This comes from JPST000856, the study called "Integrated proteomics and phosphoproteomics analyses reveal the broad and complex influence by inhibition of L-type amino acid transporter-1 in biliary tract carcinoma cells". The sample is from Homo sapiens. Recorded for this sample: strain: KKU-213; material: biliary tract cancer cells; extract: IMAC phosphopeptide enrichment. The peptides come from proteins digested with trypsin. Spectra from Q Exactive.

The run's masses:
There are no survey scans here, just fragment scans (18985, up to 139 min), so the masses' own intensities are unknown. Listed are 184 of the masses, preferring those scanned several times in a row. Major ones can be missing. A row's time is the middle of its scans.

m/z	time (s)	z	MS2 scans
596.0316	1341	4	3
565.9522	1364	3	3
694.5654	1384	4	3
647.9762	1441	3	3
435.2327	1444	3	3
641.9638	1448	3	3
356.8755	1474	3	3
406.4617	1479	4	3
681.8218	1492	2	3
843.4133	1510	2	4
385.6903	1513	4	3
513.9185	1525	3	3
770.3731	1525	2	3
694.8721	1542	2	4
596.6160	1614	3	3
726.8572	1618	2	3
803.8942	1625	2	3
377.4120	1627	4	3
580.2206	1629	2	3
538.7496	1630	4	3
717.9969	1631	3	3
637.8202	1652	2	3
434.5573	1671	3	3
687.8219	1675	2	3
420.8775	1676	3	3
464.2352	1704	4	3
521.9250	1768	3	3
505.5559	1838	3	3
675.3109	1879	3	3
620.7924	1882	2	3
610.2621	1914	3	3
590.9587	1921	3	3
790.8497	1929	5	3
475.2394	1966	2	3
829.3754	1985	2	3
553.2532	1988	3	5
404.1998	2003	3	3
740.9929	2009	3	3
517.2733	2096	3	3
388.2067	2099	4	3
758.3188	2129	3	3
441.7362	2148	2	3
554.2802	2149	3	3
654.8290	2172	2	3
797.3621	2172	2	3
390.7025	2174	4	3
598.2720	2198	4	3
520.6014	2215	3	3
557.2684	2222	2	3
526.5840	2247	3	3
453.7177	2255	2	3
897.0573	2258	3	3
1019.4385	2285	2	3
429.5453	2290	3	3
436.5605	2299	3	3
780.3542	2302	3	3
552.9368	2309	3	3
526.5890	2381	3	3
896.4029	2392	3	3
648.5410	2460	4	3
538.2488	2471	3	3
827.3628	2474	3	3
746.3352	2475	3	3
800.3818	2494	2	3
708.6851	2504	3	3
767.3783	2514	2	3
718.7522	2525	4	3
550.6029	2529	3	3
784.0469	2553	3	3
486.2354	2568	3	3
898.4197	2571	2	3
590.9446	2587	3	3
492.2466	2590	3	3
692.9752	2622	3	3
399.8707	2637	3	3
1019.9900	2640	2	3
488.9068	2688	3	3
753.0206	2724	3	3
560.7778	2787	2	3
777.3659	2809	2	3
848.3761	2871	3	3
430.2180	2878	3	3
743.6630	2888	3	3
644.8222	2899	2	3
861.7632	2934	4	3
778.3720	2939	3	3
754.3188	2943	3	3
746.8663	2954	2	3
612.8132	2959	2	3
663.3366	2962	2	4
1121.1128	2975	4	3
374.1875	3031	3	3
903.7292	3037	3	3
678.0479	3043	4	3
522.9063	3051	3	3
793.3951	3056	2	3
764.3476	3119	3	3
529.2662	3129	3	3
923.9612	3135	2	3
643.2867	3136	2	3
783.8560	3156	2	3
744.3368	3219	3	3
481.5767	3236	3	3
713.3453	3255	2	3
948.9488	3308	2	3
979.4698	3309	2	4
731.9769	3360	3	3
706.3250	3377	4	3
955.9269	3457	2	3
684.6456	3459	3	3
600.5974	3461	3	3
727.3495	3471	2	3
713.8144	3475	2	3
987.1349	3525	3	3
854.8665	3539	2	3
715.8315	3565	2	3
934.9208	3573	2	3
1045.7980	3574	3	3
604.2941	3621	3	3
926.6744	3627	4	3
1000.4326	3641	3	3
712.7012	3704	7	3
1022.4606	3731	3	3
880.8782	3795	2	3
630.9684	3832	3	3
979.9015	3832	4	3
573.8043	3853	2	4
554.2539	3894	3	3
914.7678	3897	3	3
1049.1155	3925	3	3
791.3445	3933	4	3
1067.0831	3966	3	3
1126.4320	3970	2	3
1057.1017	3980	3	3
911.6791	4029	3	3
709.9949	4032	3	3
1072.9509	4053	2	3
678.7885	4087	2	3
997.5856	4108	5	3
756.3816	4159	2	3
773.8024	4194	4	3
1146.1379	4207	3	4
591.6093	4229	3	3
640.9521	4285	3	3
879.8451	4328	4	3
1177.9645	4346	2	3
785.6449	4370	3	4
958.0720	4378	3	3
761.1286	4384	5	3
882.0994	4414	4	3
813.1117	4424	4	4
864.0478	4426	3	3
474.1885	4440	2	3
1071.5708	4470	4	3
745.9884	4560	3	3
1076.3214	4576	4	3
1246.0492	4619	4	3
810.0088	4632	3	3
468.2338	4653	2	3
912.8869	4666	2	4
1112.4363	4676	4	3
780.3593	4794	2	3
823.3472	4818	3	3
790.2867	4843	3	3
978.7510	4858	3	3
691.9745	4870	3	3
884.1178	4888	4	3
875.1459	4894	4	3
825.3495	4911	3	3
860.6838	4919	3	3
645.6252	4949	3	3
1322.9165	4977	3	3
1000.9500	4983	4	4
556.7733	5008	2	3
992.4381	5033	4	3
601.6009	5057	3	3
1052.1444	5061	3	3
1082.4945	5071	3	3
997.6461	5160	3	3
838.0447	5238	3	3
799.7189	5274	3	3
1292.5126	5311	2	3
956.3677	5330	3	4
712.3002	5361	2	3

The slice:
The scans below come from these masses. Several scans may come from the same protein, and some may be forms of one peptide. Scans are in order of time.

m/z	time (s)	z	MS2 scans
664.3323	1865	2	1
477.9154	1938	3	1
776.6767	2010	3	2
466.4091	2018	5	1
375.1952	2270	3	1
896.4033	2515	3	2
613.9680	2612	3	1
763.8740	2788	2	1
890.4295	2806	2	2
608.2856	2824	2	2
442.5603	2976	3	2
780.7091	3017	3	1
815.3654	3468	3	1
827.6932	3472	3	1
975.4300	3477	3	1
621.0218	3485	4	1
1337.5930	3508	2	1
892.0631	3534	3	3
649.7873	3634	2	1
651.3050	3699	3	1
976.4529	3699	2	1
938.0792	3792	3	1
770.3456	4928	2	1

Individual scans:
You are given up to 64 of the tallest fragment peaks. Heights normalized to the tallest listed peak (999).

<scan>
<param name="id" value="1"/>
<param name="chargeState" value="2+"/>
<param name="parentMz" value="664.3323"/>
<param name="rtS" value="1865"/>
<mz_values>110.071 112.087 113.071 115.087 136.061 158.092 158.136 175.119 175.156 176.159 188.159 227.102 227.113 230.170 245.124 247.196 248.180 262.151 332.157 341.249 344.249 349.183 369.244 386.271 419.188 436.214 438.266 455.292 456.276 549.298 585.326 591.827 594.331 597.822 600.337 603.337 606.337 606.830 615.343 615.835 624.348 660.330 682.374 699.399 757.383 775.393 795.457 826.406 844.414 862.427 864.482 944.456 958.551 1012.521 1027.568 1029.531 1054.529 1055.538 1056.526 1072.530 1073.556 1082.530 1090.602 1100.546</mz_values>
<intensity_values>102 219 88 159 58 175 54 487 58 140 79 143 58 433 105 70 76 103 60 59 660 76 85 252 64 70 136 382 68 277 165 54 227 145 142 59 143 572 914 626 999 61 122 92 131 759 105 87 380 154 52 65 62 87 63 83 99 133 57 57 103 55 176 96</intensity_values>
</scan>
Annotation: 175.12 -> y1; 262.15 -> y2; 349.18 -> y3; 436.21 -> y4; 549.30 -> y5; 775.39 -> y7; 386.27 -> b1; 158.09 -> y1-NH3; 245.12 -> y2-NH3; 332.16 -> y3-NH3; 419.19 -> y4-NH3; 660.33 -> y6-H2O; 757.38 -> y7-H2O; 844.41 -> y8-H3PO4; 455.29 -> b2-H3PO4; 615.34 -> parent-H3PO4++; 112.09 -> imm(R-NH3); 230.17 -> whole tag
Peptide candidates: {"[TMT6plex]-RS[Phospho]PELSSSR": "high"}
Source protein: RNA-binding protein 15 (RBM15, Q96T37)

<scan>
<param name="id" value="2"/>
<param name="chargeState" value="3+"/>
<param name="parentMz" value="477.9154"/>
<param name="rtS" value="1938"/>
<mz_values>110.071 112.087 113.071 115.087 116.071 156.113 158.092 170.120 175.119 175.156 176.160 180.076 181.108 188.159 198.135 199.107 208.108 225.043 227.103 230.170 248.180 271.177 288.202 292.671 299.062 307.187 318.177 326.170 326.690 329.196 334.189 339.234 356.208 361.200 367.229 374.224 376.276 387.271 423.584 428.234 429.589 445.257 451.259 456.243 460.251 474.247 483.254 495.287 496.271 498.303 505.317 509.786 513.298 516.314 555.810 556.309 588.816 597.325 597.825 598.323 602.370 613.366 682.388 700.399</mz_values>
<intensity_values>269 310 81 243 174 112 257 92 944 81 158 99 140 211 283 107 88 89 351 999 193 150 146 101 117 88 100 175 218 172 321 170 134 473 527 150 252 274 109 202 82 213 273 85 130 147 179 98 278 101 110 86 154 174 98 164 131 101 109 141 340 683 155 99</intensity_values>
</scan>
Annotation: 175.12 -> y1; 288.20 -> y2; 387.27 -> y3; 516.31 -> y4; 613.37 -> y5; 307.19 -> y5++; 367.23 -> b1; 496.27 -> b2; 326.69 -> b3++; 158.09 -> y1-NH3; 271.18 -> y2-NH3; 498.30 -> y4-H2O; 682.39 -> y6-H3PO4; 318.18 -> b3-NH3++; 361.20 -> b4-H3PO4++; 474.25 -> b6-H3PO4++; 339.23 -> a1; 445.26 -> parent-H3PO4+++; 199.11 -> PE-CO internal; 227.10 -> PE internal; 326.17 -> PEV internal; 110.07 -> imm(H); 112.09 -> imm(R-NH3); 230.17 -> whole tag
Peptide candidates: {"[TMT6plex]-HERS[Phospho]PEVLR": "very high"}
Source protein: Envoplakin (EVPL, Q92817)

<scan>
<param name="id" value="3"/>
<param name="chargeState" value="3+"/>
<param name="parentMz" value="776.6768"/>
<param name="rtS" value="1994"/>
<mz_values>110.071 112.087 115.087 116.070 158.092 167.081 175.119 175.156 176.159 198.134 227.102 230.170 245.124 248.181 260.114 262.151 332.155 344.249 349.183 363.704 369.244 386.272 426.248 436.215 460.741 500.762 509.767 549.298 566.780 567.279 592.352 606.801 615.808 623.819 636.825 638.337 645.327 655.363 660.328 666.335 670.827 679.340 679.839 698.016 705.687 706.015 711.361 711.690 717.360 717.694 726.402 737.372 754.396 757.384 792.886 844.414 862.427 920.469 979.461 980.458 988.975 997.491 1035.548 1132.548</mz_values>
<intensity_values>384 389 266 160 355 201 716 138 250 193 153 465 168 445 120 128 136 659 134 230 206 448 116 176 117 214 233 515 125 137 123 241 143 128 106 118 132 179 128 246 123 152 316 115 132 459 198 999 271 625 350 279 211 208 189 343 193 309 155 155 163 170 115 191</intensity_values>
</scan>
Relative to scan 1, this peptide measures about 1000.36 Da heavier. Shared peaks include that scan's b1, y1, y2, y3, y4 and y5.
Annotation: 175.12 -> y1; 262.15 -> y2; 349.18 -> y3; 436.22 -> y4; 549.30 -> y5; 386.27 -> b1; 754.40 -> b4; 158.09 -> y1-NH3; 245.12 -> y2-NH3; 332.16 -> y3-NH3; 660.33 -> y6-H2O; 757.38 -> y7-H2O; 844.41 -> y8-H3PO4; 500.76 -> y9-H3PO4++; 606.80 -> y11-H3PO4++; 666.34 -> b3-NH3; 737.37 -> b4-NH3; 920.47 -> b6-H3PO4; 460.74 -> b6-H3PO4++; 1132.55 -> b8-H3PO4; 566.78 -> b8-H3PO4++; 655.36 -> a3; 726.40 -> a4; 110.07 -> imm(H); 112.09 -> imm(R-NH3); 230.17 -> whole tag; 567.28 -> b8-H3PO4++ iso1
Peptide candidates: {"[TMT6plex]-RHC[Carbamidomethyl]APS[Phospho]PDRS[Phospho]PELSSSR": "high", "[TMT6plex]-RHC[Carbamidomethyl]APS[Phospho]PDRSPELS[Phospho]SSR": "very low"}
Source protein: RNA-binding protein 15 (RBM15, Q96T37)

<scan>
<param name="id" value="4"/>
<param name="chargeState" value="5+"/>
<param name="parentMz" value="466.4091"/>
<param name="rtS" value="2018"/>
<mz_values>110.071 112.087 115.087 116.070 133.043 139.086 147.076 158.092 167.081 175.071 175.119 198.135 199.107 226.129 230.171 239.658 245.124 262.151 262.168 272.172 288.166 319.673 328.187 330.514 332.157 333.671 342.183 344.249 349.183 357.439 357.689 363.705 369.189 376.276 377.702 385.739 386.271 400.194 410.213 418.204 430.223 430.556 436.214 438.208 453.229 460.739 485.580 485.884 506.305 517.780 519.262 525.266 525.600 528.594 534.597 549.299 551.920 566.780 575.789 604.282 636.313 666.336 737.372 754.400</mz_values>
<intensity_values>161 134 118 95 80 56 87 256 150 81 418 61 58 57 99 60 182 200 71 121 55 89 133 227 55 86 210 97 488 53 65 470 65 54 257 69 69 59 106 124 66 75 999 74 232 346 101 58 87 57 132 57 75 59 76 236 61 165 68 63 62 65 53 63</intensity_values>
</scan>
Same neutral mass as scan 3, at another charge and at about the same time. Shared peaks include scan 3's b1, b4, y1, y2, y3, y4 and y5.
Annotation: 175.12 -> y1; 262.15 -> y2; 349.18 -> y3; 436.21 -> y4; 549.30 -> y5; 386.27 -> b1; 262.17 -> b2++; 342.18 -> b3++; 754.40 -> b4; 377.70 -> b4++; 158.09 -> y1-NH3; 245.12 -> y2-NH3; 332.16 -> y3-NH3; 418.20 -> y4-H2O; 506.31 -> b2-NH3; 666.34 -> b3-NH3; 333.67 -> b3-NH3++; 737.37 -> b4-NH3; 369.19 -> b4-NH3++; 460.74 -> b6-H3PO4++; 566.78 -> b8-H3PO4++; 147.08 -> SS-CO internal; 175.07 -> SS internal; 110.07 -> imm(H); 112.09 -> imm(R-NH3); 133.04 -> imm(C(cam)); 230.17 -> whole tag
Peptide candidates: {"[TMT6plex]-RHC[Carbamidomethyl]APS[Phospho]PDRS[Phospho]PELSSSR": "very high"}
Source protein: RNA-binding protein 15 (RBM15, Q96T37)

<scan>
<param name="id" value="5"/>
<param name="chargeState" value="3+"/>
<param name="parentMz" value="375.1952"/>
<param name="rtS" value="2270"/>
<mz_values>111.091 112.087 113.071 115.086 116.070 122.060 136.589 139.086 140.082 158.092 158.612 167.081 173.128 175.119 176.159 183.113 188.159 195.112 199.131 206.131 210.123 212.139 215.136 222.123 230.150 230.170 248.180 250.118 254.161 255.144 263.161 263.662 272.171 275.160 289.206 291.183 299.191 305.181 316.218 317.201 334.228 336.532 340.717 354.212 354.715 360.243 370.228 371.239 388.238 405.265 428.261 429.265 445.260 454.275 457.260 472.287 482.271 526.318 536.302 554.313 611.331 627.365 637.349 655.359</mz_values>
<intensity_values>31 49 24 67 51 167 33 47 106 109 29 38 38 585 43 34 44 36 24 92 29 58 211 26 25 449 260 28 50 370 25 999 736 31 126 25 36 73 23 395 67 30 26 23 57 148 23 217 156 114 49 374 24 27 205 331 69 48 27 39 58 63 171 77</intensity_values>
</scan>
Annotation: 175.12 -> y1; 272.17 -> y2; 136.59 -> y2++; 371.24 -> y3; 472.29 -> y4; 317.20 -> b1; 388.24 -> b2; 158.09 -> y1-NH3; 254.16 -> y2-H2O; 255.14 -> y2-NH3; 354.21 -> y3-NH3; 454.28 -> y4-H2O; 370.23 -> b2-H2O; 457.26 -> b3-H3PO4; 554.31 -> b4-H3PO4; 655.36 -> b5-H3PO4; 289.21 -> a1; 360.24 -> a2; 112.09 -> imm(R-NH3); 230.17 -> whole tag
Peptide candidates: {"[TMT6plex]-SAS[Phospho]PTVPR": "very high"}
Source protein: Envoplakin (EVPL, Q92817)

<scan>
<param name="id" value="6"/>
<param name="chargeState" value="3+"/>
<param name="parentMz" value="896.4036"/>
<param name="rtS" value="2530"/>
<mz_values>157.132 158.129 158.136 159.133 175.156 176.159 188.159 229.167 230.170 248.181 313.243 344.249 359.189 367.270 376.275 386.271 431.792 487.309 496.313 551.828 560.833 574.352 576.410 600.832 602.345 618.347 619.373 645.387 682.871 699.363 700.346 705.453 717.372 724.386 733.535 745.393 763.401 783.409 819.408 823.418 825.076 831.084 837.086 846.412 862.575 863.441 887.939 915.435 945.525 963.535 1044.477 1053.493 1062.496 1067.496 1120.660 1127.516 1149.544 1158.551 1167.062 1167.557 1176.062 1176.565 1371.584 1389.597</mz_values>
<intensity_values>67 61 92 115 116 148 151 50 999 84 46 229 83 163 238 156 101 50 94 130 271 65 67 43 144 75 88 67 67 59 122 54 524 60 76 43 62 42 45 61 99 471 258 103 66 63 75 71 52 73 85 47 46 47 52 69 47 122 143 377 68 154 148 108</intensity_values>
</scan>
Annotation: -
Peptide candidates: no confident match

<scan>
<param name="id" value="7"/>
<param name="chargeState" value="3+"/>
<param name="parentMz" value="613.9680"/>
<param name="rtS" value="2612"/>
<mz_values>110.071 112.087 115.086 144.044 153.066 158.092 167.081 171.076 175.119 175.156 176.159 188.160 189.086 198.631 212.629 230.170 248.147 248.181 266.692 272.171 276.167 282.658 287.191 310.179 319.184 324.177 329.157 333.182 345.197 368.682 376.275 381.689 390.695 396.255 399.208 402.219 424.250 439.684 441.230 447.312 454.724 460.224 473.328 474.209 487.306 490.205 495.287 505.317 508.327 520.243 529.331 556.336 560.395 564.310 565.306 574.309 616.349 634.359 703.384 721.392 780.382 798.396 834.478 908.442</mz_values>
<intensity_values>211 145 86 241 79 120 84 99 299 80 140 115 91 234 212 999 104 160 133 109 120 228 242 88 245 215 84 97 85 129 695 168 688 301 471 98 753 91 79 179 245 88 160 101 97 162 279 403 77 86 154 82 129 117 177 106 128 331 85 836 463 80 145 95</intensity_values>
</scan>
Annotation: 376.28 -> y1; 505.32 -> y2; 634.36 -> y3; 721.39 -> y4; 834.48 -> y5; 287.19 -> b1; 424.25 -> b2; 212.63 -> b2++; 495.29 -> b3; 248.15 -> b3++; 439.68 -> b6++; 487.31 -> y2-H2O; 616.35 -> y3-H2O; 703.38 -> y4-H2O; 564.31 -> b4-H3PO4; 282.66 -> b4-H3PO4++; 333.18 -> b5-H3PO4++; 780.38 -> b6-H3PO4; 390.70 -> b6-H3PO4++; 908.44 -> b7-H3PO4; 454.72 -> b7-H3PO4++; 396.26 -> a2; 110.07 -> imm(H); 230.17 -> whole tag
Peptide candidates: {"[TMT6plex]-GHAS[Phospho]TDQLSEEK[TMT6plex]": "high", "[TMT6plex]-GHAST[Phospho]DQLSEEK[TMT6plex]": "very low"}
Source protein: Ras-related protein Rab-27A (RAB27A, P51159)

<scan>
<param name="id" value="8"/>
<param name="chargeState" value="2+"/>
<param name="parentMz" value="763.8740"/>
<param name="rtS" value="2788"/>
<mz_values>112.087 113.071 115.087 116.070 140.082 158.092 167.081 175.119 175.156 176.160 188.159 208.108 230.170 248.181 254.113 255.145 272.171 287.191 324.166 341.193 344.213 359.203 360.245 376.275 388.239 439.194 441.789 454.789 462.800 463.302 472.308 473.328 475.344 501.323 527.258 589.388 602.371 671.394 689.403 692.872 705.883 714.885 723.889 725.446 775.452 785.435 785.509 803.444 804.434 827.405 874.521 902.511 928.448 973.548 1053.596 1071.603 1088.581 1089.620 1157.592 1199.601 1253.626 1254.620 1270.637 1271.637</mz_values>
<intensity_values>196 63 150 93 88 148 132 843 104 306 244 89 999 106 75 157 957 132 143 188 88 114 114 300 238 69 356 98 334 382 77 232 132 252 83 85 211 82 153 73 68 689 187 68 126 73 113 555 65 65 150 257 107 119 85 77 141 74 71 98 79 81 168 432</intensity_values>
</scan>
Annotation: -
Peptide candidates: no reliable match

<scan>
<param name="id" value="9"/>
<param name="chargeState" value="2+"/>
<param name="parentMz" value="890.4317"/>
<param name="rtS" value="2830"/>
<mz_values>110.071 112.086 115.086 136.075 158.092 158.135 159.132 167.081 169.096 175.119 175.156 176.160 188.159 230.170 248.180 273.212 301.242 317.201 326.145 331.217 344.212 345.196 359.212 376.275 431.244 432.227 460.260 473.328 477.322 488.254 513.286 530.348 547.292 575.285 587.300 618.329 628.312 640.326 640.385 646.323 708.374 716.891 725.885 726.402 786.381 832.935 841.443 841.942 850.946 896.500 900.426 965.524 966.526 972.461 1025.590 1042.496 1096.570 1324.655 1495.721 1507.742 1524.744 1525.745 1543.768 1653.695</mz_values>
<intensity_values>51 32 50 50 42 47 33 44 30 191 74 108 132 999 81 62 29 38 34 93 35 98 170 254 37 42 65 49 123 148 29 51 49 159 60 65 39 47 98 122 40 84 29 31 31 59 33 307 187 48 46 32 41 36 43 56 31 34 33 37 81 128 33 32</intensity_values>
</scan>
Annotation: 376.28 -> y1; 477.32 -> y2; 640.39 -> y3; 896.50 -> y7; 359.21 -> b1; 488.25 -> b2; 575.29 -> b3; 646.32 -> b4; 965.52 -> y8-H3PO4; 628.31 -> b4-H2O; 786.38 -> b6-H3PO4; 900.43 -> b8-H3PO4; 1042.50 -> b10-H3PO4; 331.22 -> a1; 460.26 -> a2; 547.29 -> a3; 618.33 -> a4; 841.44 -> parent-H3PO4++; 136.08 -> imm(Y); 230.17 -> whole tag
Peptide candidates: {"[TMT6plex]-EESAAS[Phospho]GGAAYTK[TMT6plex]": "very high"}
Source protein: Thyroid hormone receptor-associated protein 3 (THRAP3, Q9Y2W1)

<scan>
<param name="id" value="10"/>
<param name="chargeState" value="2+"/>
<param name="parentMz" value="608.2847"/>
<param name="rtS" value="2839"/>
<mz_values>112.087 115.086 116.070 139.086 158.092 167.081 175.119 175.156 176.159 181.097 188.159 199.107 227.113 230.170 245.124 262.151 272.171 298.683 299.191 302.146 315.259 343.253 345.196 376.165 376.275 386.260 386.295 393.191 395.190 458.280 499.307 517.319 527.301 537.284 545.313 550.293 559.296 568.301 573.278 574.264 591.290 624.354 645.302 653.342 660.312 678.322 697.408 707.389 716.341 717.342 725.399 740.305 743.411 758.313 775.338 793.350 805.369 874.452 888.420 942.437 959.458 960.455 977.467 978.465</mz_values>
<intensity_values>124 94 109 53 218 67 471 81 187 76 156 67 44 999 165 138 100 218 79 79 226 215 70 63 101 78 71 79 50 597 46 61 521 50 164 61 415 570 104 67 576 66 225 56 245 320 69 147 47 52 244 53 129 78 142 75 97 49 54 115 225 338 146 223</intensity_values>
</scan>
Annotation: 175.12 -> y1; 262.15 -> y2; 393.19 -> y3; 591.29 -> y5; 343.25 -> b1; 458.28 -> b2; 158.09 -> y1-NH3; 245.12 -> y2-NH3; 376.17 -> y3-NH3; 573.28 -> y5-H2O; 574.26 -> y5-NH3; 660.31 -> y6-H3PO4; 775.34 -> y7-H3PO4; 527.30 -> b3-H3PO4; 624.35 -> b4-H3PO4; 725.40 -> b5-H3PO4; 805.37 -> b5-H2O; 315.26 -> a1; 559.30 -> parent-H3PO4++; 181.10 -> PT-H2O internal; 199.11 -> PT internal; 112.09 -> imm(R-NH3); 230.17 -> whole tag
Peptide candidates: {"[TMT6plex]-LDS[Phospho]PTMSR": "very high"}
Source protein: Sodium/hydrogen exchanger 1 (SLC9A1, P19634)

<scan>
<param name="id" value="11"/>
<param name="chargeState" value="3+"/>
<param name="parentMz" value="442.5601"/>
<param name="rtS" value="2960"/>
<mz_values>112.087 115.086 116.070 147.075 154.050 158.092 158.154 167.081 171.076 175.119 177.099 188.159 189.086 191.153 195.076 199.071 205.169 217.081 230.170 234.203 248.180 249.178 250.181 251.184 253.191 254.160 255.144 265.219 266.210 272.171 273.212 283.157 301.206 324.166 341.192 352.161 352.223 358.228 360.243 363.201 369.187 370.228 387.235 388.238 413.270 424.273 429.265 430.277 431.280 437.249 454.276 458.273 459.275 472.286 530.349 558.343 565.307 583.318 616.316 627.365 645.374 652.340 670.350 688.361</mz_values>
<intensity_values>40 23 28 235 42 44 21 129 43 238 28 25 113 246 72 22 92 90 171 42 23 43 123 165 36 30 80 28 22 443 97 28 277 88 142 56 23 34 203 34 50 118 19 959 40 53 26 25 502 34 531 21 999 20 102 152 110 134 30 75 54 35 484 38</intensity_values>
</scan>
Annotation: 175.12 -> y1; 272.17 -> y2; 301.21 -> b1; 388.24 -> b2; 459.28 -> b3; 558.34 -> b4; 645.37 -> b5; 158.09 -> y1-NH3; 254.16 -> y2-H2O; 255.14 -> y2-NH3; 341.19 -> y3-H3PO4; 454.28 -> y4-H3PO4; 583.32 -> y5-H3PO4; 670.35 -> y6-H3PO4; 370.23 -> b2-H2O; 627.37 -> b5-H2O; 273.21 -> a1; 360.24 -> a2; 431.28 -> a3; 530.35 -> a4; 189.09 -> SE-CO internal; 199.07 -> SE-H2O internal; 217.08 -> SE internal; 112.09 -> imm(R-NH3); 230.17 -> whole tag
Peptide candidates: {"[TMT6plex]-ASAVSELS[Phospho]PR": "very high"}
Source protein: Thyroid hormone receptor-associated protein 3 (THRAP3, Q9Y2W1)

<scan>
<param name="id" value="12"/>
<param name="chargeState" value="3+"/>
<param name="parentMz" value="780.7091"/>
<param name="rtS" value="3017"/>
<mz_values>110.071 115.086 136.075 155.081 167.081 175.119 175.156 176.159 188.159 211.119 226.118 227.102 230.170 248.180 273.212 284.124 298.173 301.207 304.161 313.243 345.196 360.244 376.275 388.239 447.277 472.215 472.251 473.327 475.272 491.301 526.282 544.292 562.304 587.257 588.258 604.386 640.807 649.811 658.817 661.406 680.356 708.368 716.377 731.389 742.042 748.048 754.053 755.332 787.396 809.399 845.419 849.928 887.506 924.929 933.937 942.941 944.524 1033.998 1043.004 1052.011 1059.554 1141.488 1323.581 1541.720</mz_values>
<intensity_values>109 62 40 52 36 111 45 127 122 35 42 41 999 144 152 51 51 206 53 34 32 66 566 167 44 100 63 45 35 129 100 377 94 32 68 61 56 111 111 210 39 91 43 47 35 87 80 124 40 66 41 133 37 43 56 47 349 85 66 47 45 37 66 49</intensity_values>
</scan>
Annotation: 376.28 -> y1; 491.30 -> y2; 604.39 -> y3; 661.41 -> y4; 887.51 -> y6; 944.52 -> y7; 1059.55 -> y8; 708.37 -> y11++; 849.93 -> y14++; 301.21 -> b1; 388.24 -> b2; 475.27 -> b3; 544.29 -> b4-H3PO4; 649.81 -> b11-H3PO4++; 933.94 -> b17-H3PO4++; 273.21 -> a1; 360.24 -> a2; 447.28 -> a3; 748.05 -> parent-H3PO4+++; 155.08 -> PG internal; 227.10 -> PE internal; 284.12 -> PGE internal; 472.22 -> ARED internal; 230.17 -> whole tag
Peptide candidates: {"[TMT6plex]-ASSS[Phospho]PGEAREDGPEGLDK[TMT6plex]": "very high"}
Source protein: Transcriptional enhancer factor TEF-5 (TEAD3, Q99594)

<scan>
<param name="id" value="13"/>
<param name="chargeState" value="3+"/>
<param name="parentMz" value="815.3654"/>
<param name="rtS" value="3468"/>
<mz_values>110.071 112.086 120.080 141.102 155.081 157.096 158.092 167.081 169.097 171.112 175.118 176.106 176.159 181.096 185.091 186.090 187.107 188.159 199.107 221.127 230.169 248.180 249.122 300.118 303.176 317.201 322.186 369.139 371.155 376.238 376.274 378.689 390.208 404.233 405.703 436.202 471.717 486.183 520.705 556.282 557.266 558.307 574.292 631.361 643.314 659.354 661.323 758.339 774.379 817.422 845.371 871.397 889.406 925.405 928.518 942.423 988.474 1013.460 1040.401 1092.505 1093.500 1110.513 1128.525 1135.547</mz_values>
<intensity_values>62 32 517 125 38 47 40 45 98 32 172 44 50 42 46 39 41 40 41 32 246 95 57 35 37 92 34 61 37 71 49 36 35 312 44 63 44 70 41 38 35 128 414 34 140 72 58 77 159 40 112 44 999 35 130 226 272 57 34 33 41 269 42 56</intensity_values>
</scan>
Annotation: 175.12 -> y1; 303.18 -> y2; 390.21 -> y3; 574.29 -> y5; 1040.40 -> y9; 520.71 -> y9++; 317.20 -> b1; 404.23 -> b2; 558.31 -> b4; 659.35 -> b5; 774.38 -> b6; 889.41 -> b7; 988.47 -> b8; 1135.55 -> b9; 158.09 -> y1-NH3; 556.28 -> y5-H2O; 557.27 -> y5-NH3; 643.31 -> y6-H3PO4; 758.34 -> y7-H3PO4; 845.37 -> y8-H3PO4; 942.42 -> y9-H3PO4; 471.72 -> y9-H3PO4++; 1013.46 -> y10-H3PO4; 1110.51 -> y11-H3PO4; 871.40 -> b7-H2O; 376.24 -> a2; 631.36 -> a5; 141.10 -> PA-CO internal; 155.08 -> PG internal; 157.10 -> SP-CO internal; 167.08 -> SP-H2O internal; 169.10 -> PA internal; 171.11 -> TP-CO internal; 181.10 -> TP-H2O internal; 185.09 -> SP internal; 199.11 -> TP internal; 221.13 -> FT-CO internal; 249.12 -> FT internal; 300.12 -> PSD internal; 371.16 -> PGTD internal; 486.18 -> PGTDD internal; 112.09 -> imm(R-NH3); 120.08 -> imm(F); 230.17 -> whole tag
Peptide candidates: {"[TMT6plex]-SSPGTDDVFTPAPSDS[Phospho]PSSQR": "high", "[TMT6plex]-SSPGTDDVFTPAPS[Phospho]DSPSSQR": "very low"}
Source protein: Sodium/hydrogen exchanger 1 (SLC9A1, P19634)

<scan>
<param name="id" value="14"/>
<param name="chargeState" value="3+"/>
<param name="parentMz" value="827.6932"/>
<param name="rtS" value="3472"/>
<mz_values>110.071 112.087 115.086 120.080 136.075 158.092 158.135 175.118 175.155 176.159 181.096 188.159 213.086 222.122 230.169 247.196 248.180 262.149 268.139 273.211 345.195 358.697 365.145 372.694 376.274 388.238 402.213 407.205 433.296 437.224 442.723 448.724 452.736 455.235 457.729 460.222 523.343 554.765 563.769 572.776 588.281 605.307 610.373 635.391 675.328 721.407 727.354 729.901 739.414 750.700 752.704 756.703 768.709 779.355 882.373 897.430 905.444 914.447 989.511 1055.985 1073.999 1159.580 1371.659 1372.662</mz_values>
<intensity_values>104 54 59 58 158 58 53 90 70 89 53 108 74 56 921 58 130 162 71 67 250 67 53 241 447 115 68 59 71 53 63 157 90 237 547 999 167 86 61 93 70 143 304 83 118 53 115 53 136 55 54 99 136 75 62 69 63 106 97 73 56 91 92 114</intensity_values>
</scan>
Annotation: 376.27 -> y1; 523.34 -> y2; 610.37 -> y3; 739.41 -> y4; 989.51 -> y6; 345.20 -> b1; 460.22 -> b2; 588.28 -> b3; 372.69 -> b4++; 721.41 -> y4-H2O; 1159.58 -> y8-H3PO4; 1371.66 -> y10-H3PO4; 727.35 -> b4-NH3; 407.21 -> b5-H2O++; 914.45 -> b6-H3PO4; 457.73 -> b6-H3PO4++; 563.77 -> b8-H3PO4++; 213.09 -> PD internal; 112.09 -> imm(R-NH3); 120.08 -> imm(F); 136.08 -> imm(Y); 230.17 -> whole tag; 1372.66 -> y10-H3PO4 iso1
Peptide candidates: {"[TMT6plex]-DDQRST[Phospho]PDS[Phospho]TYSESFK[TMT6plex]": "very low", "[TMT6plex]-DDQRS[Phospho]TPDS[Phospho]TYSESFK[TMT6plex]": "very low", "[TMT6plex]-DDQRST[Phospho]PDST[Phospho]YSESFK[TMT6plex]": "very low", "[TMT6plex]-DDQRS[Phospho]TPDST[Phospho]YSESFK[TMT6plex]": "very low"}
Source protein: Grainyhead-like protein 2 homolog (GRHL2, Q6ISB3)

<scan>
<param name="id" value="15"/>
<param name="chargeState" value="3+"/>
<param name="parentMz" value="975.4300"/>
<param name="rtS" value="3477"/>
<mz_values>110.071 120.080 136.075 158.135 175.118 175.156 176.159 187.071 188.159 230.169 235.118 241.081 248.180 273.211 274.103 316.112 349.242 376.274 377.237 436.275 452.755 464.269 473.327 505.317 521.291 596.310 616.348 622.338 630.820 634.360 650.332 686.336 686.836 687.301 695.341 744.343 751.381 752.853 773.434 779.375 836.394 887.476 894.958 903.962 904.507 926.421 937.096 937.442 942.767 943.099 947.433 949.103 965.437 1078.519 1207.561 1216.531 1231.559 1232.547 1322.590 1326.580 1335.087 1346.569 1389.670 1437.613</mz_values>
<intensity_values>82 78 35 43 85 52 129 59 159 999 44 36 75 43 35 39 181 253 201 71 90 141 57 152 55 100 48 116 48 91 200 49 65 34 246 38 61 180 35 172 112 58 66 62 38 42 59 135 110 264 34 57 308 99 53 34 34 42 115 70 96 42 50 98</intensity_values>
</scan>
Annotation: 376.27 -> y1; 505.32 -> y2; 634.36 -> y3; 904.51 -> y5; 452.76 -> y5++; 596.31 -> y8++; 377.24 -> b1; 464.27 -> b2; 521.29 -> b3; 650.33 -> b4; 779.38 -> b5; 836.39 -> b6; 965.44 -> b7; 1078.52 -> b8; 1207.56 -> b9; 1322.59 -> b10; 1437.61 -> b11; 616.35 -> y3-H2O; 773.43 -> y4-NH3; 887.48 -> y5-NH3; 630.82 -> y9-H3PO4++; 1389.67 -> y10-H3PO4; 695.34 -> y10-H3PO4++; 752.85 -> y11-H3PO4++; 947.43 -> b7-H2O; 349.24 -> a1; 436.28 -> a2; 622.34 -> a4; 751.38 -> a5; 937.44 -> a7; 942.77 -> parent-H3PO4+++; 187.07 -> GE internal; 274.10 -> SGE internal; 316.11 -> GEE internal; 120.08 -> imm(F); 230.17 -> whole tag; 943.10 -> parent-H3PO4+++ iso1
Peptide candidates: {"[TMT6plex]-FSGEEGEIEDDES[Phospho]GTENREEK[TMT6plex]": "high"}
Source protein: Thyroid hormone receptor-associated protein 3 (THRAP3, Q9Y2W1)

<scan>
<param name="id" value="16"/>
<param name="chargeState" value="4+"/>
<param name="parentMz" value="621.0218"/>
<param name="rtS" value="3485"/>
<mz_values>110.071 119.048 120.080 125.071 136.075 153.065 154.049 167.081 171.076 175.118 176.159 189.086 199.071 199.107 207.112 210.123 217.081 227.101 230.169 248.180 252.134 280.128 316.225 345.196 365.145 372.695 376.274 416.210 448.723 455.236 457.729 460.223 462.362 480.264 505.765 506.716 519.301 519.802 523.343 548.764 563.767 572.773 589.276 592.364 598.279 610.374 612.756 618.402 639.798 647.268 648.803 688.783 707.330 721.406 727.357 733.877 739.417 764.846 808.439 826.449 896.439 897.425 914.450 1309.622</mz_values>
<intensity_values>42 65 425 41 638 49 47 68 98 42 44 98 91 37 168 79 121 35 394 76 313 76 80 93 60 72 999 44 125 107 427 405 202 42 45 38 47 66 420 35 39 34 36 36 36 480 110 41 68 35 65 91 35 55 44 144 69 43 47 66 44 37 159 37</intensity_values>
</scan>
Annotation: 376.27 -> y1; 523.34 -> y2; 610.37 -> y3; 739.42 -> y4; 826.45 -> y5; 345.20 -> b1; 460.22 -> b2; 372.70 -> b4++; 416.21 -> b5++; 506.72 -> b6++; 612.76 -> b8++; 592.36 -> y3-H2O; 721.41 -> y4-H2O; 808.44 -> y5-H2O; 727.36 -> b4-NH3; 914.45 -> b6-H3PO4; 457.73 -> b6-H3PO4++; 563.77 -> b8-H3PO4++; 647.27 -> b9-H3PO4++; 189.09 -> SE-CO internal; 199.07 -> SE-H2O internal; 217.08 -> SE internal; 120.08 -> imm(F); 136.08 -> imm(Y); 230.17 -> whole tag
Peptide candidates: {"[TMT6plex]-DDQRST[Phospho]PDS[Phospho]TYSESFK[TMT6plex]": "moderate", "[TMT6plex]-DDQRST[Phospho]PDST[Phospho]YSESFK[TMT6plex]": "very low", "[TMT6plex]-DDQRST[Phospho]PDSTY[Phospho]SESFK[TMT6plex]": "very low"}
Source protein: Grainyhead-like protein 2 homolog (GRHL2, Q6ISB3)

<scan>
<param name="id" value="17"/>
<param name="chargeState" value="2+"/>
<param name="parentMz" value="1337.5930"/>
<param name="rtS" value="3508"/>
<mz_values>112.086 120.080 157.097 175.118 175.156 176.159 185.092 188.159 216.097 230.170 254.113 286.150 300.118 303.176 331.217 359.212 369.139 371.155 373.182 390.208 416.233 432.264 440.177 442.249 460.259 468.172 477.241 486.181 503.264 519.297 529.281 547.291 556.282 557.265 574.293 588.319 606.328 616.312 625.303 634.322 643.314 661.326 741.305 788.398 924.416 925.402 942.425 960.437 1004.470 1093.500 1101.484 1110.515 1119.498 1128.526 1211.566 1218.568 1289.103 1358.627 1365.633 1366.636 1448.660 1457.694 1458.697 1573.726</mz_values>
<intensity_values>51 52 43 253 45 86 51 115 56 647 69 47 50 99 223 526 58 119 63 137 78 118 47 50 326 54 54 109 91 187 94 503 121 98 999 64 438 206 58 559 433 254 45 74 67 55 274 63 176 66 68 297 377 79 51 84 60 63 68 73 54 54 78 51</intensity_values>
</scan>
Against scan 13, the neutral mass is about 230.10 Da heavier. Shared peaks include scan 13's y1, y2, y3 and y5. Shifted by that mass: scan 13's b1 to 547.29 (b3 here), b2 to 634.32 (b4 here), b4 to 788.40 (b6 here), b6 to 1004.47 (b8 here), b7 to 1119.50 (b9 here).
Annotation: 175.12 -> y1; 303.18 -> y2; 390.21 -> y3; 477.24 -> y4; 574.29 -> y5; 359.21 -> b1; 460.26 -> b2; 547.29 -> b3; 634.32 -> b4; 788.40 -> b6; 1004.47 -> b8; 1119.50 -> b9; 1218.57 -> b10; 1365.63 -> b11; 286.15 -> y2-NH3; 373.18 -> y3-NH3; 556.28 -> y5-H2O; 557.27 -> y5-NH3; 643.31 -> y6-H3PO4; 942.43 -> y9-H3PO4; 1110.52 -> y11-H3PO4; 1211.57 -> y12-H3PO4; 1358.63 -> y13-H3PO4; 1457.69 -> y14-H3PO4; 442.25 -> b2-H2O; 529.28 -> b3-H2O; 616.31 -> b4-H2O; 1101.48 -> b9-H2O; 1448.66 -> b12-H2O; 331.22 -> a1; 432.26 -> a2; 519.30 -> a3; 606.33 -> a4; 157.10 -> SP-CO internal; 185.09 -> SP internal; 216.10 -> SQ internal; 300.12 -> PSD internal; 371.16 -> PGTD internal; 486.18 -> PGTDD internal; 112.09 -> imm(R-NH3); 120.08 -> imm(F); 230.17 -> whole tag; 1366.64 -> b11 iso1; 1458.70 -> y14-H3PO4 iso1
Peptide candidates: {"[TMT6plex]-ETSSPGTDDVFTPAPSDS[Phospho]PSSQR": "low", "[TMT6plex]-ETSSPGTDDVFT[Phospho]PAPSDSPSSQR": "very low", "[TMT6plex]-ETSSPGTDDVFTPAPS[Phospho]DSPSSQR": "very low"}
Source protein: Sodium/hydrogen exchanger 1 (SLC9A1, P19634)

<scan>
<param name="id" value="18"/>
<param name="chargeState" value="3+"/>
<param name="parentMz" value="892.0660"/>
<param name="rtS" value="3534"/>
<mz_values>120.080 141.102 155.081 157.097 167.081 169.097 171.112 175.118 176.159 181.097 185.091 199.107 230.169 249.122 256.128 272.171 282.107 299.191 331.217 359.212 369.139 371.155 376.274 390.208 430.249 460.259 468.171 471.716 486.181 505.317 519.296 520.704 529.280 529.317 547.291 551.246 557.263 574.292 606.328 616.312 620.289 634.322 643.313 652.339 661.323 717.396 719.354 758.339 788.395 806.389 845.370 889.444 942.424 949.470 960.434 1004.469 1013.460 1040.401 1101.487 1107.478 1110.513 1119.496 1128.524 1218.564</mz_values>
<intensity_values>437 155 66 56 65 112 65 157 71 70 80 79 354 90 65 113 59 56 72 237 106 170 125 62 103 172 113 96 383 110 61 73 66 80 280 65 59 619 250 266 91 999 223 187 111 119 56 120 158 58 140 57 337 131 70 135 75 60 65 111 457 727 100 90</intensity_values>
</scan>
Against scan 13, the neutral mass is about 230.10 Da heavier. The peaks in common include scan 13's y1, y3, y5, y9 and y9++. Moved by the same mass: scan 13's b1 to 547.29 (b3 here), b2 to 634.32 (b4 here), b4 to 788.40 (b6 here), b5 to 889.44 (b7 here), b6 to 1004.47 (b8 here).
Annotation: 175.12 -> y1; 390.21 -> y3; 574.29 -> y5; 1040.40 -> y9; 520.70 -> y9++; 359.21 -> b1; 460.26 -> b2; 547.29 -> b3; 634.32 -> b4; 788.40 -> b6; 889.44 -> b7; 1004.47 -> b8; 1119.50 -> b9; 1218.56 -> b10; 557.26 -> y5-NH3; 643.31 -> y6-H3PO4; 758.34 -> y7-H3PO4; 845.37 -> y8-H3PO4; 942.42 -> y9-H3PO4; 471.72 -> y9-H3PO4++; 1013.46 -> y10-H3PO4; 1110.51 -> y11-H3PO4; 529.28 -> b3-H2O; 616.31 -> b4-H2O; 1101.49 -> b9-H2O; 331.22 -> a1; 519.30 -> a3; 606.33 -> a4; 141.10 -> PA-CO internal; 155.08 -> PG internal; 157.10 -> SP-CO internal; 167.08 -> SP-H2O internal; 169.10 -> PA internal; 171.11 -> TP-CO internal; 181.10 -> TP-H2O internal; 185.09 -> SP internal; 199.11 -> TP internal; 249.12 -> FT internal; 256.13 -> PGT internal; 371.16 -> PGTD internal; 486.18 -> PGTDD internal; 120.08 -> imm(F); 230.17 -> whole tag
Peptide candidates: {"[TMT6plex]-ETSSPGTDDVFTPAPSDS[Phospho]PSSQR": "high"}
Source protein: Sodium/hydrogen exchanger 1 (SLC9A1, P19634)

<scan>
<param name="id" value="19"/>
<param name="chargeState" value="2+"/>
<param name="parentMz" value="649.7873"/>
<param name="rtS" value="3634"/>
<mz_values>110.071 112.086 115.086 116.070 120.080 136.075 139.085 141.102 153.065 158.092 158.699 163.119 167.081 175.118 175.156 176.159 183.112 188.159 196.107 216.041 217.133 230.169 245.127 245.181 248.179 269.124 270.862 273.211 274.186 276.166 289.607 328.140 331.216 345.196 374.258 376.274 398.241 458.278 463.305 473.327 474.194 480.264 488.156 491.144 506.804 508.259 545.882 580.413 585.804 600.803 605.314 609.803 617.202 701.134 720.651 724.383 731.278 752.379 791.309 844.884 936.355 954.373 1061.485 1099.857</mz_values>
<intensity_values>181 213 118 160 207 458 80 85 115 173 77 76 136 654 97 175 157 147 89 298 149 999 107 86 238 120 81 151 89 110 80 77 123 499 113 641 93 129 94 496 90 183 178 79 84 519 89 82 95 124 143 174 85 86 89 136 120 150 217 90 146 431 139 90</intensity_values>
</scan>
Annotation: 175.12 -> y1; 791.31 -> y5; 954.37 -> y6; 345.20 -> b1; 508.26 -> b2; 605.31 -> b3; 752.38 -> b4; 158.09 -> y1-NH3; 936.36 -> y6-H2O; 480.26 -> a2; 724.38 -> a4; 488.16 -> PFY[Phospho] internal; 617.20 -> PFY[Phospho]E internal; 112.09 -> imm(R-NH3); 120.08 -> imm(F); 136.08 -> imm(Y); 216.04 -> imm(Y(ph)); 230.17 -> whole tag
Peptide candidates: {"[TMT6plex]-DYPFY[Phospho]ER": "very high"}
Source protein: RNA-binding protein 15 (RBM15, Q96T37)

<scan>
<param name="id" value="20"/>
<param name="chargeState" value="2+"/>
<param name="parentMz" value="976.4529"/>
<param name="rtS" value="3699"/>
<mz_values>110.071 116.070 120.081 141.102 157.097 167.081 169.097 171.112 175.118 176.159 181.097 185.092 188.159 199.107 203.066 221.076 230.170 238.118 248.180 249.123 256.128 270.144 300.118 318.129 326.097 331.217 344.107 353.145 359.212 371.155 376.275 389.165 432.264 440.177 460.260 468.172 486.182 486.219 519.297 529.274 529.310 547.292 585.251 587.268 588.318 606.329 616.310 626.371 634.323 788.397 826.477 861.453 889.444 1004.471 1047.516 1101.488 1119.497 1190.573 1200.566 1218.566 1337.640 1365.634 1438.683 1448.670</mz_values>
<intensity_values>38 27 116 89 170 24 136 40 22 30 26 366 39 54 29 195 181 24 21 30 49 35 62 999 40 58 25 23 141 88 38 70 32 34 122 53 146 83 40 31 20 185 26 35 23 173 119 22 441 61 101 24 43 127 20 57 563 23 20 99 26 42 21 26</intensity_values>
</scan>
Compared with scan 18, this peptide measures about 722.28 Da lighter. Recurring here: that scan's b2, b3, b4, b6, b7, b8, b9 and b10.
Annotation: 221.08 -> y2; 318.13 -> y3; 389.17 -> y4; 486.22 -> y5; 587.27 -> y6; 359.21 -> b1; 460.26 -> b2; 547.29 -> b3; 634.32 -> b4; 788.40 -> b6; 889.44 -> b7; 1004.47 -> b8; 1119.50 -> b9; 1218.57 -> b10; 1365.63 -> b11; 203.07 -> y2-H2O; 300.12 -> y3-H2O; 371.16 -> y4-H2O; 616.31 -> b4-H2O; 1101.49 -> b9-H2O; 1200.57 -> b10-H2O; 1448.67 -> b12-H2O; 331.22 -> a1; 432.26 -> a2; 519.30 -> a3; 606.33 -> a4; 861.45 -> a7; 1190.57 -> a10; 1337.64 -> a11; 141.10 -> PA-CO internal; 157.10 -> SP-CO internal; 167.08 -> SP-H2O internal; 169.10 -> PA internal; 171.11 -> TP-CO internal; 181.10 -> TP-H2O internal; 185.09 -> SP internal; 199.11 -> TP internal; 238.12 -> PGT-H2O internal; 249.12 -> FT internal; 256.13 -> PGT internal; 270.14 -> TPA internal; 486.18 -> PGTDD internal; 585.25 -> PGTDDV internal; 120.08 -> imm(F); 230.17 -> whole tag
Peptide candidates: {"[TMT6plex]-ETSSPGTDDVFTPAPSD": "very high"}
Source protein: Sodium/hydrogen exchanger 1 (SLC9A1, P19634)

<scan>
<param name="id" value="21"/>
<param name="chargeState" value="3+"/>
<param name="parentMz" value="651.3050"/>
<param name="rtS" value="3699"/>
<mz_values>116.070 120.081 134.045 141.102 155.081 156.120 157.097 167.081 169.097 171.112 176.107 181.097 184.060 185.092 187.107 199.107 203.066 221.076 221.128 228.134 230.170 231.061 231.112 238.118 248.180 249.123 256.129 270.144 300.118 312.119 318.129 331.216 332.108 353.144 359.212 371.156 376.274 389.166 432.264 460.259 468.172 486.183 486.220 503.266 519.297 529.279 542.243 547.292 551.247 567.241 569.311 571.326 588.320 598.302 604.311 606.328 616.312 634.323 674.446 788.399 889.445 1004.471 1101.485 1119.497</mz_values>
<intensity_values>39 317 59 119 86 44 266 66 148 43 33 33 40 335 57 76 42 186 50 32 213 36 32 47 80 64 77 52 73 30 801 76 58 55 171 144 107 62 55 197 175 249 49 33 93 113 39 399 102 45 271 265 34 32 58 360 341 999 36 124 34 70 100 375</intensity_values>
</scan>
Same neutral mass as scan 20, at another charge and at about the same time. Recurring here: scan 20's b6, b7, b8, b9, y2, y3, y4 and y5.
Annotation: 134.05 -> y1; 221.08 -> y2; 318.13 -> y3; 389.17 -> y4; 486.22 -> y5; 359.21 -> b1; 460.26 -> b2; 547.29 -> b3; 634.32 -> b4; 788.40 -> b6; 889.45 -> b7; 1004.47 -> b8; 1119.50 -> b9; 203.07 -> y2-H2O; 300.12 -> y3-H2O; 371.16 -> y4-H2O; 529.28 -> b3-H2O; 616.31 -> b4-H2O; 1101.49 -> b9-H2O; 331.22 -> a1; 432.26 -> a2; 519.30 -> a3; 606.33 -> a4; 141.10 -> PA-CO internal; 155.08 -> PG internal; 157.10 -> SP-CO internal; 167.08 -> SP-H2O internal; 169.10 -> PA internal; 171.11 -> TP-CO internal; 181.10 -> TP-H2O internal; 185.09 -> SP internal; 199.11 -> TP internal; 221.13 -> FT-CO internal; 231.06 -> DD internal; 231.11 -> FT-H2O internal; 238.12 -> PGT-H2O internal; 249.12 -> FT internal; 256.13 -> PGT internal; 270.14 -> TPA internal; 332.11 -> TDD internal; 486.18 -> PGTDD internal; 120.08 -> imm(F); 230.17 -> whole tag
Peptide candidates: {"[TMT6plex]-ETSSPGTDDVFTPAPSD": "very high"}
Source protein: Sodium/hydrogen exchanger 1 (SLC9A1, P19634)

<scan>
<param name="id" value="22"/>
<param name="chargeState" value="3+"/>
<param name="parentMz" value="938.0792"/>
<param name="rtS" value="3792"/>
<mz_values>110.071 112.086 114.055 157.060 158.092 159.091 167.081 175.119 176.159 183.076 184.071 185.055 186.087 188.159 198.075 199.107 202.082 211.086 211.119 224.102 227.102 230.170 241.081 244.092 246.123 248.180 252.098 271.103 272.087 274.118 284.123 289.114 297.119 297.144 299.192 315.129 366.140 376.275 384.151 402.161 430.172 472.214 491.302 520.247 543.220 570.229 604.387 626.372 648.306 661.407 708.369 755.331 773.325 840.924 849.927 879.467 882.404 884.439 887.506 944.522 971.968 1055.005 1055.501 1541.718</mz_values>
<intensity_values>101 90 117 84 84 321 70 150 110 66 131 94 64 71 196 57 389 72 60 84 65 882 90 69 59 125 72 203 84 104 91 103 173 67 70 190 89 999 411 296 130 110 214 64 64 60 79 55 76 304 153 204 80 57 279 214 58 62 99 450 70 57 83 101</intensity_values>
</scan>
Relative to scan 12, the neutral mass is about 472.11 Da heavier. The peaks in common include that scan's y1, y2, y3, y4, y6, y7, y11++ and y14++. Moved by the same mass: that scan's b1 to 773.33 (b7 here).
Annotation: 376.28 -> y1; 491.30 -> y2; 604.39 -> y3; 661.41 -> y4; 887.51 -> y6; 944.52 -> y7; 708.37 -> y11++; 849.93 -> y14++; 114.06 -> b1; 315.13 -> b3; 402.16 -> b4; 773.33 -> b7; 840.92 -> y14-H2O++; 884.44 -> y15-H3PO4++; 183.08 -> b2-H2O; 297.12 -> b3-H2O; 384.15 -> b4-H2O; 570.23 -> b5-H2O; 158.09 -> NA-CO internal; 184.07 -> SN-H2O internal; 186.09 -> NA internal; 199.11 -> PE-CO internal; 202.08 -> SN internal; 227.10 -> PE internal; 246.12 -> SW-CO internal; 271.10 -> SNS-H2O internal; 274.12 -> SW internal; 284.12 -> PGE internal; 289.11 -> SNS internal; 472.21 -> ARED internal; 112.09 -> imm(R-NH3); 159.09 -> imm(W); 230.17 -> whole tag
Peptide candidates: {"[Acetyl]-ASNSWNASSS[Phospho]PGEAREDGPEGLDK[TMT6plex]": "high"}
Source protein: Transcriptional enhancer factor TEF-5 (TEAD3, Q99594)

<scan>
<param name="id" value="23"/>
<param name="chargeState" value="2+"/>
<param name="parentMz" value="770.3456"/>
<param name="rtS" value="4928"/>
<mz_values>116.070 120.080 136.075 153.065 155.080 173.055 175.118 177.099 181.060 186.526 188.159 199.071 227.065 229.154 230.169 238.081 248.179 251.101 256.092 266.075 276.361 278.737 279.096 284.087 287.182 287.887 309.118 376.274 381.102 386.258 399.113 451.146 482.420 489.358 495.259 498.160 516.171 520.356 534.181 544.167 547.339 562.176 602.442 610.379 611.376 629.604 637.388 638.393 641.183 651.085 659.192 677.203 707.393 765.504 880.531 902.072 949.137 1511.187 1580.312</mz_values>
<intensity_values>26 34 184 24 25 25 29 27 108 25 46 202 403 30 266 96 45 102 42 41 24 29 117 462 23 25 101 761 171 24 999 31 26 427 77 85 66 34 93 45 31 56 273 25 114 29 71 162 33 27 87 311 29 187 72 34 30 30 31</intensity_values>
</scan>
Annotation: 376.27 -> y1; 489.36 -> y2; 602.44 -> y3; 765.50 -> y4; 880.53 -> y5; 227.07 -> b2-H3PO4; 284.09 -> b3-H3PO4; 399.11 -> b4-H3PO4; 562.18 -> b5-H3PO4; 677.20 -> b6-H3PO4; 173.06 -> DG internal; 251.10 -> DY-CO internal; 279.10 -> DY internal; 451.15 -> DGDY internal; 136.08 -> imm(Y); 230.17 -> whole tag
Peptide candidates: {"[Acetyl]-S[Phospho]DGDYDYLIK[TMT6plex]": "very high"}
Source protein: Ras-related protein Rab-27A (RAB27A, P51159)

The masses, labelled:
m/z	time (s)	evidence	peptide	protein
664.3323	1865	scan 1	[TMT6plex]-RS[Phospho]PELSSSR	RBM15
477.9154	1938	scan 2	[TMT6plex]-HERS[Phospho]PEVLR	EVPL
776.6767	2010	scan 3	[TMT6plex]-RHC[Carbamidomethyl]APS[Phospho]PDRS[Phospho]PELSSSR (site uncertain)	RBM15
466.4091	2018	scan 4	[TMT6plex]-RHC[Carbamidomethyl]APS[Phospho]PDRS[Phospho]PELSSSR	RBM15
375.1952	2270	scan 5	[TMT6plex]-SAS[Phospho]PTVPR	EVPL
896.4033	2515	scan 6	unknown	-
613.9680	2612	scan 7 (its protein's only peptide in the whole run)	[TMT6plex]-GHAS[Phospho]TDQLSEEK[TMT6plex] (site uncertain)	RAB27A (rests on one peptide)
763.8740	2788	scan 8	unknown	-
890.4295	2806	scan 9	[TMT6plex]-EESAAS[Phospho]GGAAYTK[TMT6plex]	THRAP3
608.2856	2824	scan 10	[TMT6plex]-LDS[Phospho]PTMSR	SLC9A1
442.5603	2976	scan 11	[TMT6plex]-ASAVSELS[Phospho]PR	THRAP3
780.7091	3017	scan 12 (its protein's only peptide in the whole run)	[TMT6plex]-ASSS[Phospho]PGEAREDGPEGLDK[TMT6plex]	TEAD3 (rests on one peptide)
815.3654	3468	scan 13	[TMT6plex]-SSPGTDDVFTPAPSDS[Phospho]PSSQR (site uncertain)	SLC9A1
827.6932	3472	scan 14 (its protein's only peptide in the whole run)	[TMT6plex]-DDQRST[Phospho]PDS[Phospho]TYSESFK[TMT6plex] (site uncertain)	GRHL2 (rests on one peptide)
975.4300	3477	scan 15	[TMT6plex]-FSGEEGEIEDDES[Phospho]GTENREEK[TMT6plex]	THRAP3
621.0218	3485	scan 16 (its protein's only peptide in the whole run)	[TMT6plex]-DDQRST[Phospho]PDS[Phospho]TYSESFK[TMT6plex] (site uncertain)	GRHL2 (rests on one peptide)
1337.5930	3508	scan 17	[TMT6plex]-ETSSPGTDDVFTPAPSDS[Phospho]PSSQR (site uncertain)	SLC9A1
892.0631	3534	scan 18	[TMT6plex]-ETSSPGTDDVFTPAPSDS[Phospho]PSSQR	SLC9A1
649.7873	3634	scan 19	[TMT6plex]-DYPFY[Phospho]ER	RBM15
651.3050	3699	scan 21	[TMT6plex]-ETSSPGTDDVFTPAPSD	SLC9A1
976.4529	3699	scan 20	[TMT6plex]-ETSSPGTDDVFTPAPSD	SLC9A1
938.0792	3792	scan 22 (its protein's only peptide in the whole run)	[Acetyl]-ASNSWNASSS[Phospho]PGEAREDGPEGLDK[TMT6plex]	TEAD3 (rests on one peptide)
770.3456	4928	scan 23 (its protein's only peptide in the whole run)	[Acetyl]-S[Phospho]DGDYDYLIK[TMT6plex]	RAB27A (rests on one peptide)

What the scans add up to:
- Scans 1, 3, 4 and 19: 3 peptides of RNA-binding protein 15 (RBM15, Q96T37). These scans cover residues 332-338 and 665-681 of its 977 residues.
- Scans 2 and 5: 2 peptides of Envoplakin (EVPL, Q92817). These scans cover residues 1260-1268 and 2023-2030 of its 2033 residues.
- Scans 7 and 23: 2 peptides of Ras-related protein Rab-27A (RAB27A, P51159). These scans cover residues 2-11 and 203-214 of its 221 residues.
- Scans 9, 11 and 15: 3 peptides of Thyroid hormone receptor-associated protein 3 (THRAP3, Q9Y2W1). These scans cover residues 236-245, 334-346 and 927-947 of its 955 residues.
- Scans 10, 13, 17, 18, 20 and 21: 4 peptides of Sodium/hydrogen exchanger 1 (SLC9A1, P19634). These scans cover residues 691-698 and 768-790 of its 815 residues.
- Scans 12 and 22: 2 peptides of Transcriptional enhancer factor TEF-5 (TEAD3, Q99594). These scans cover residues 2-25 of its 435 residues.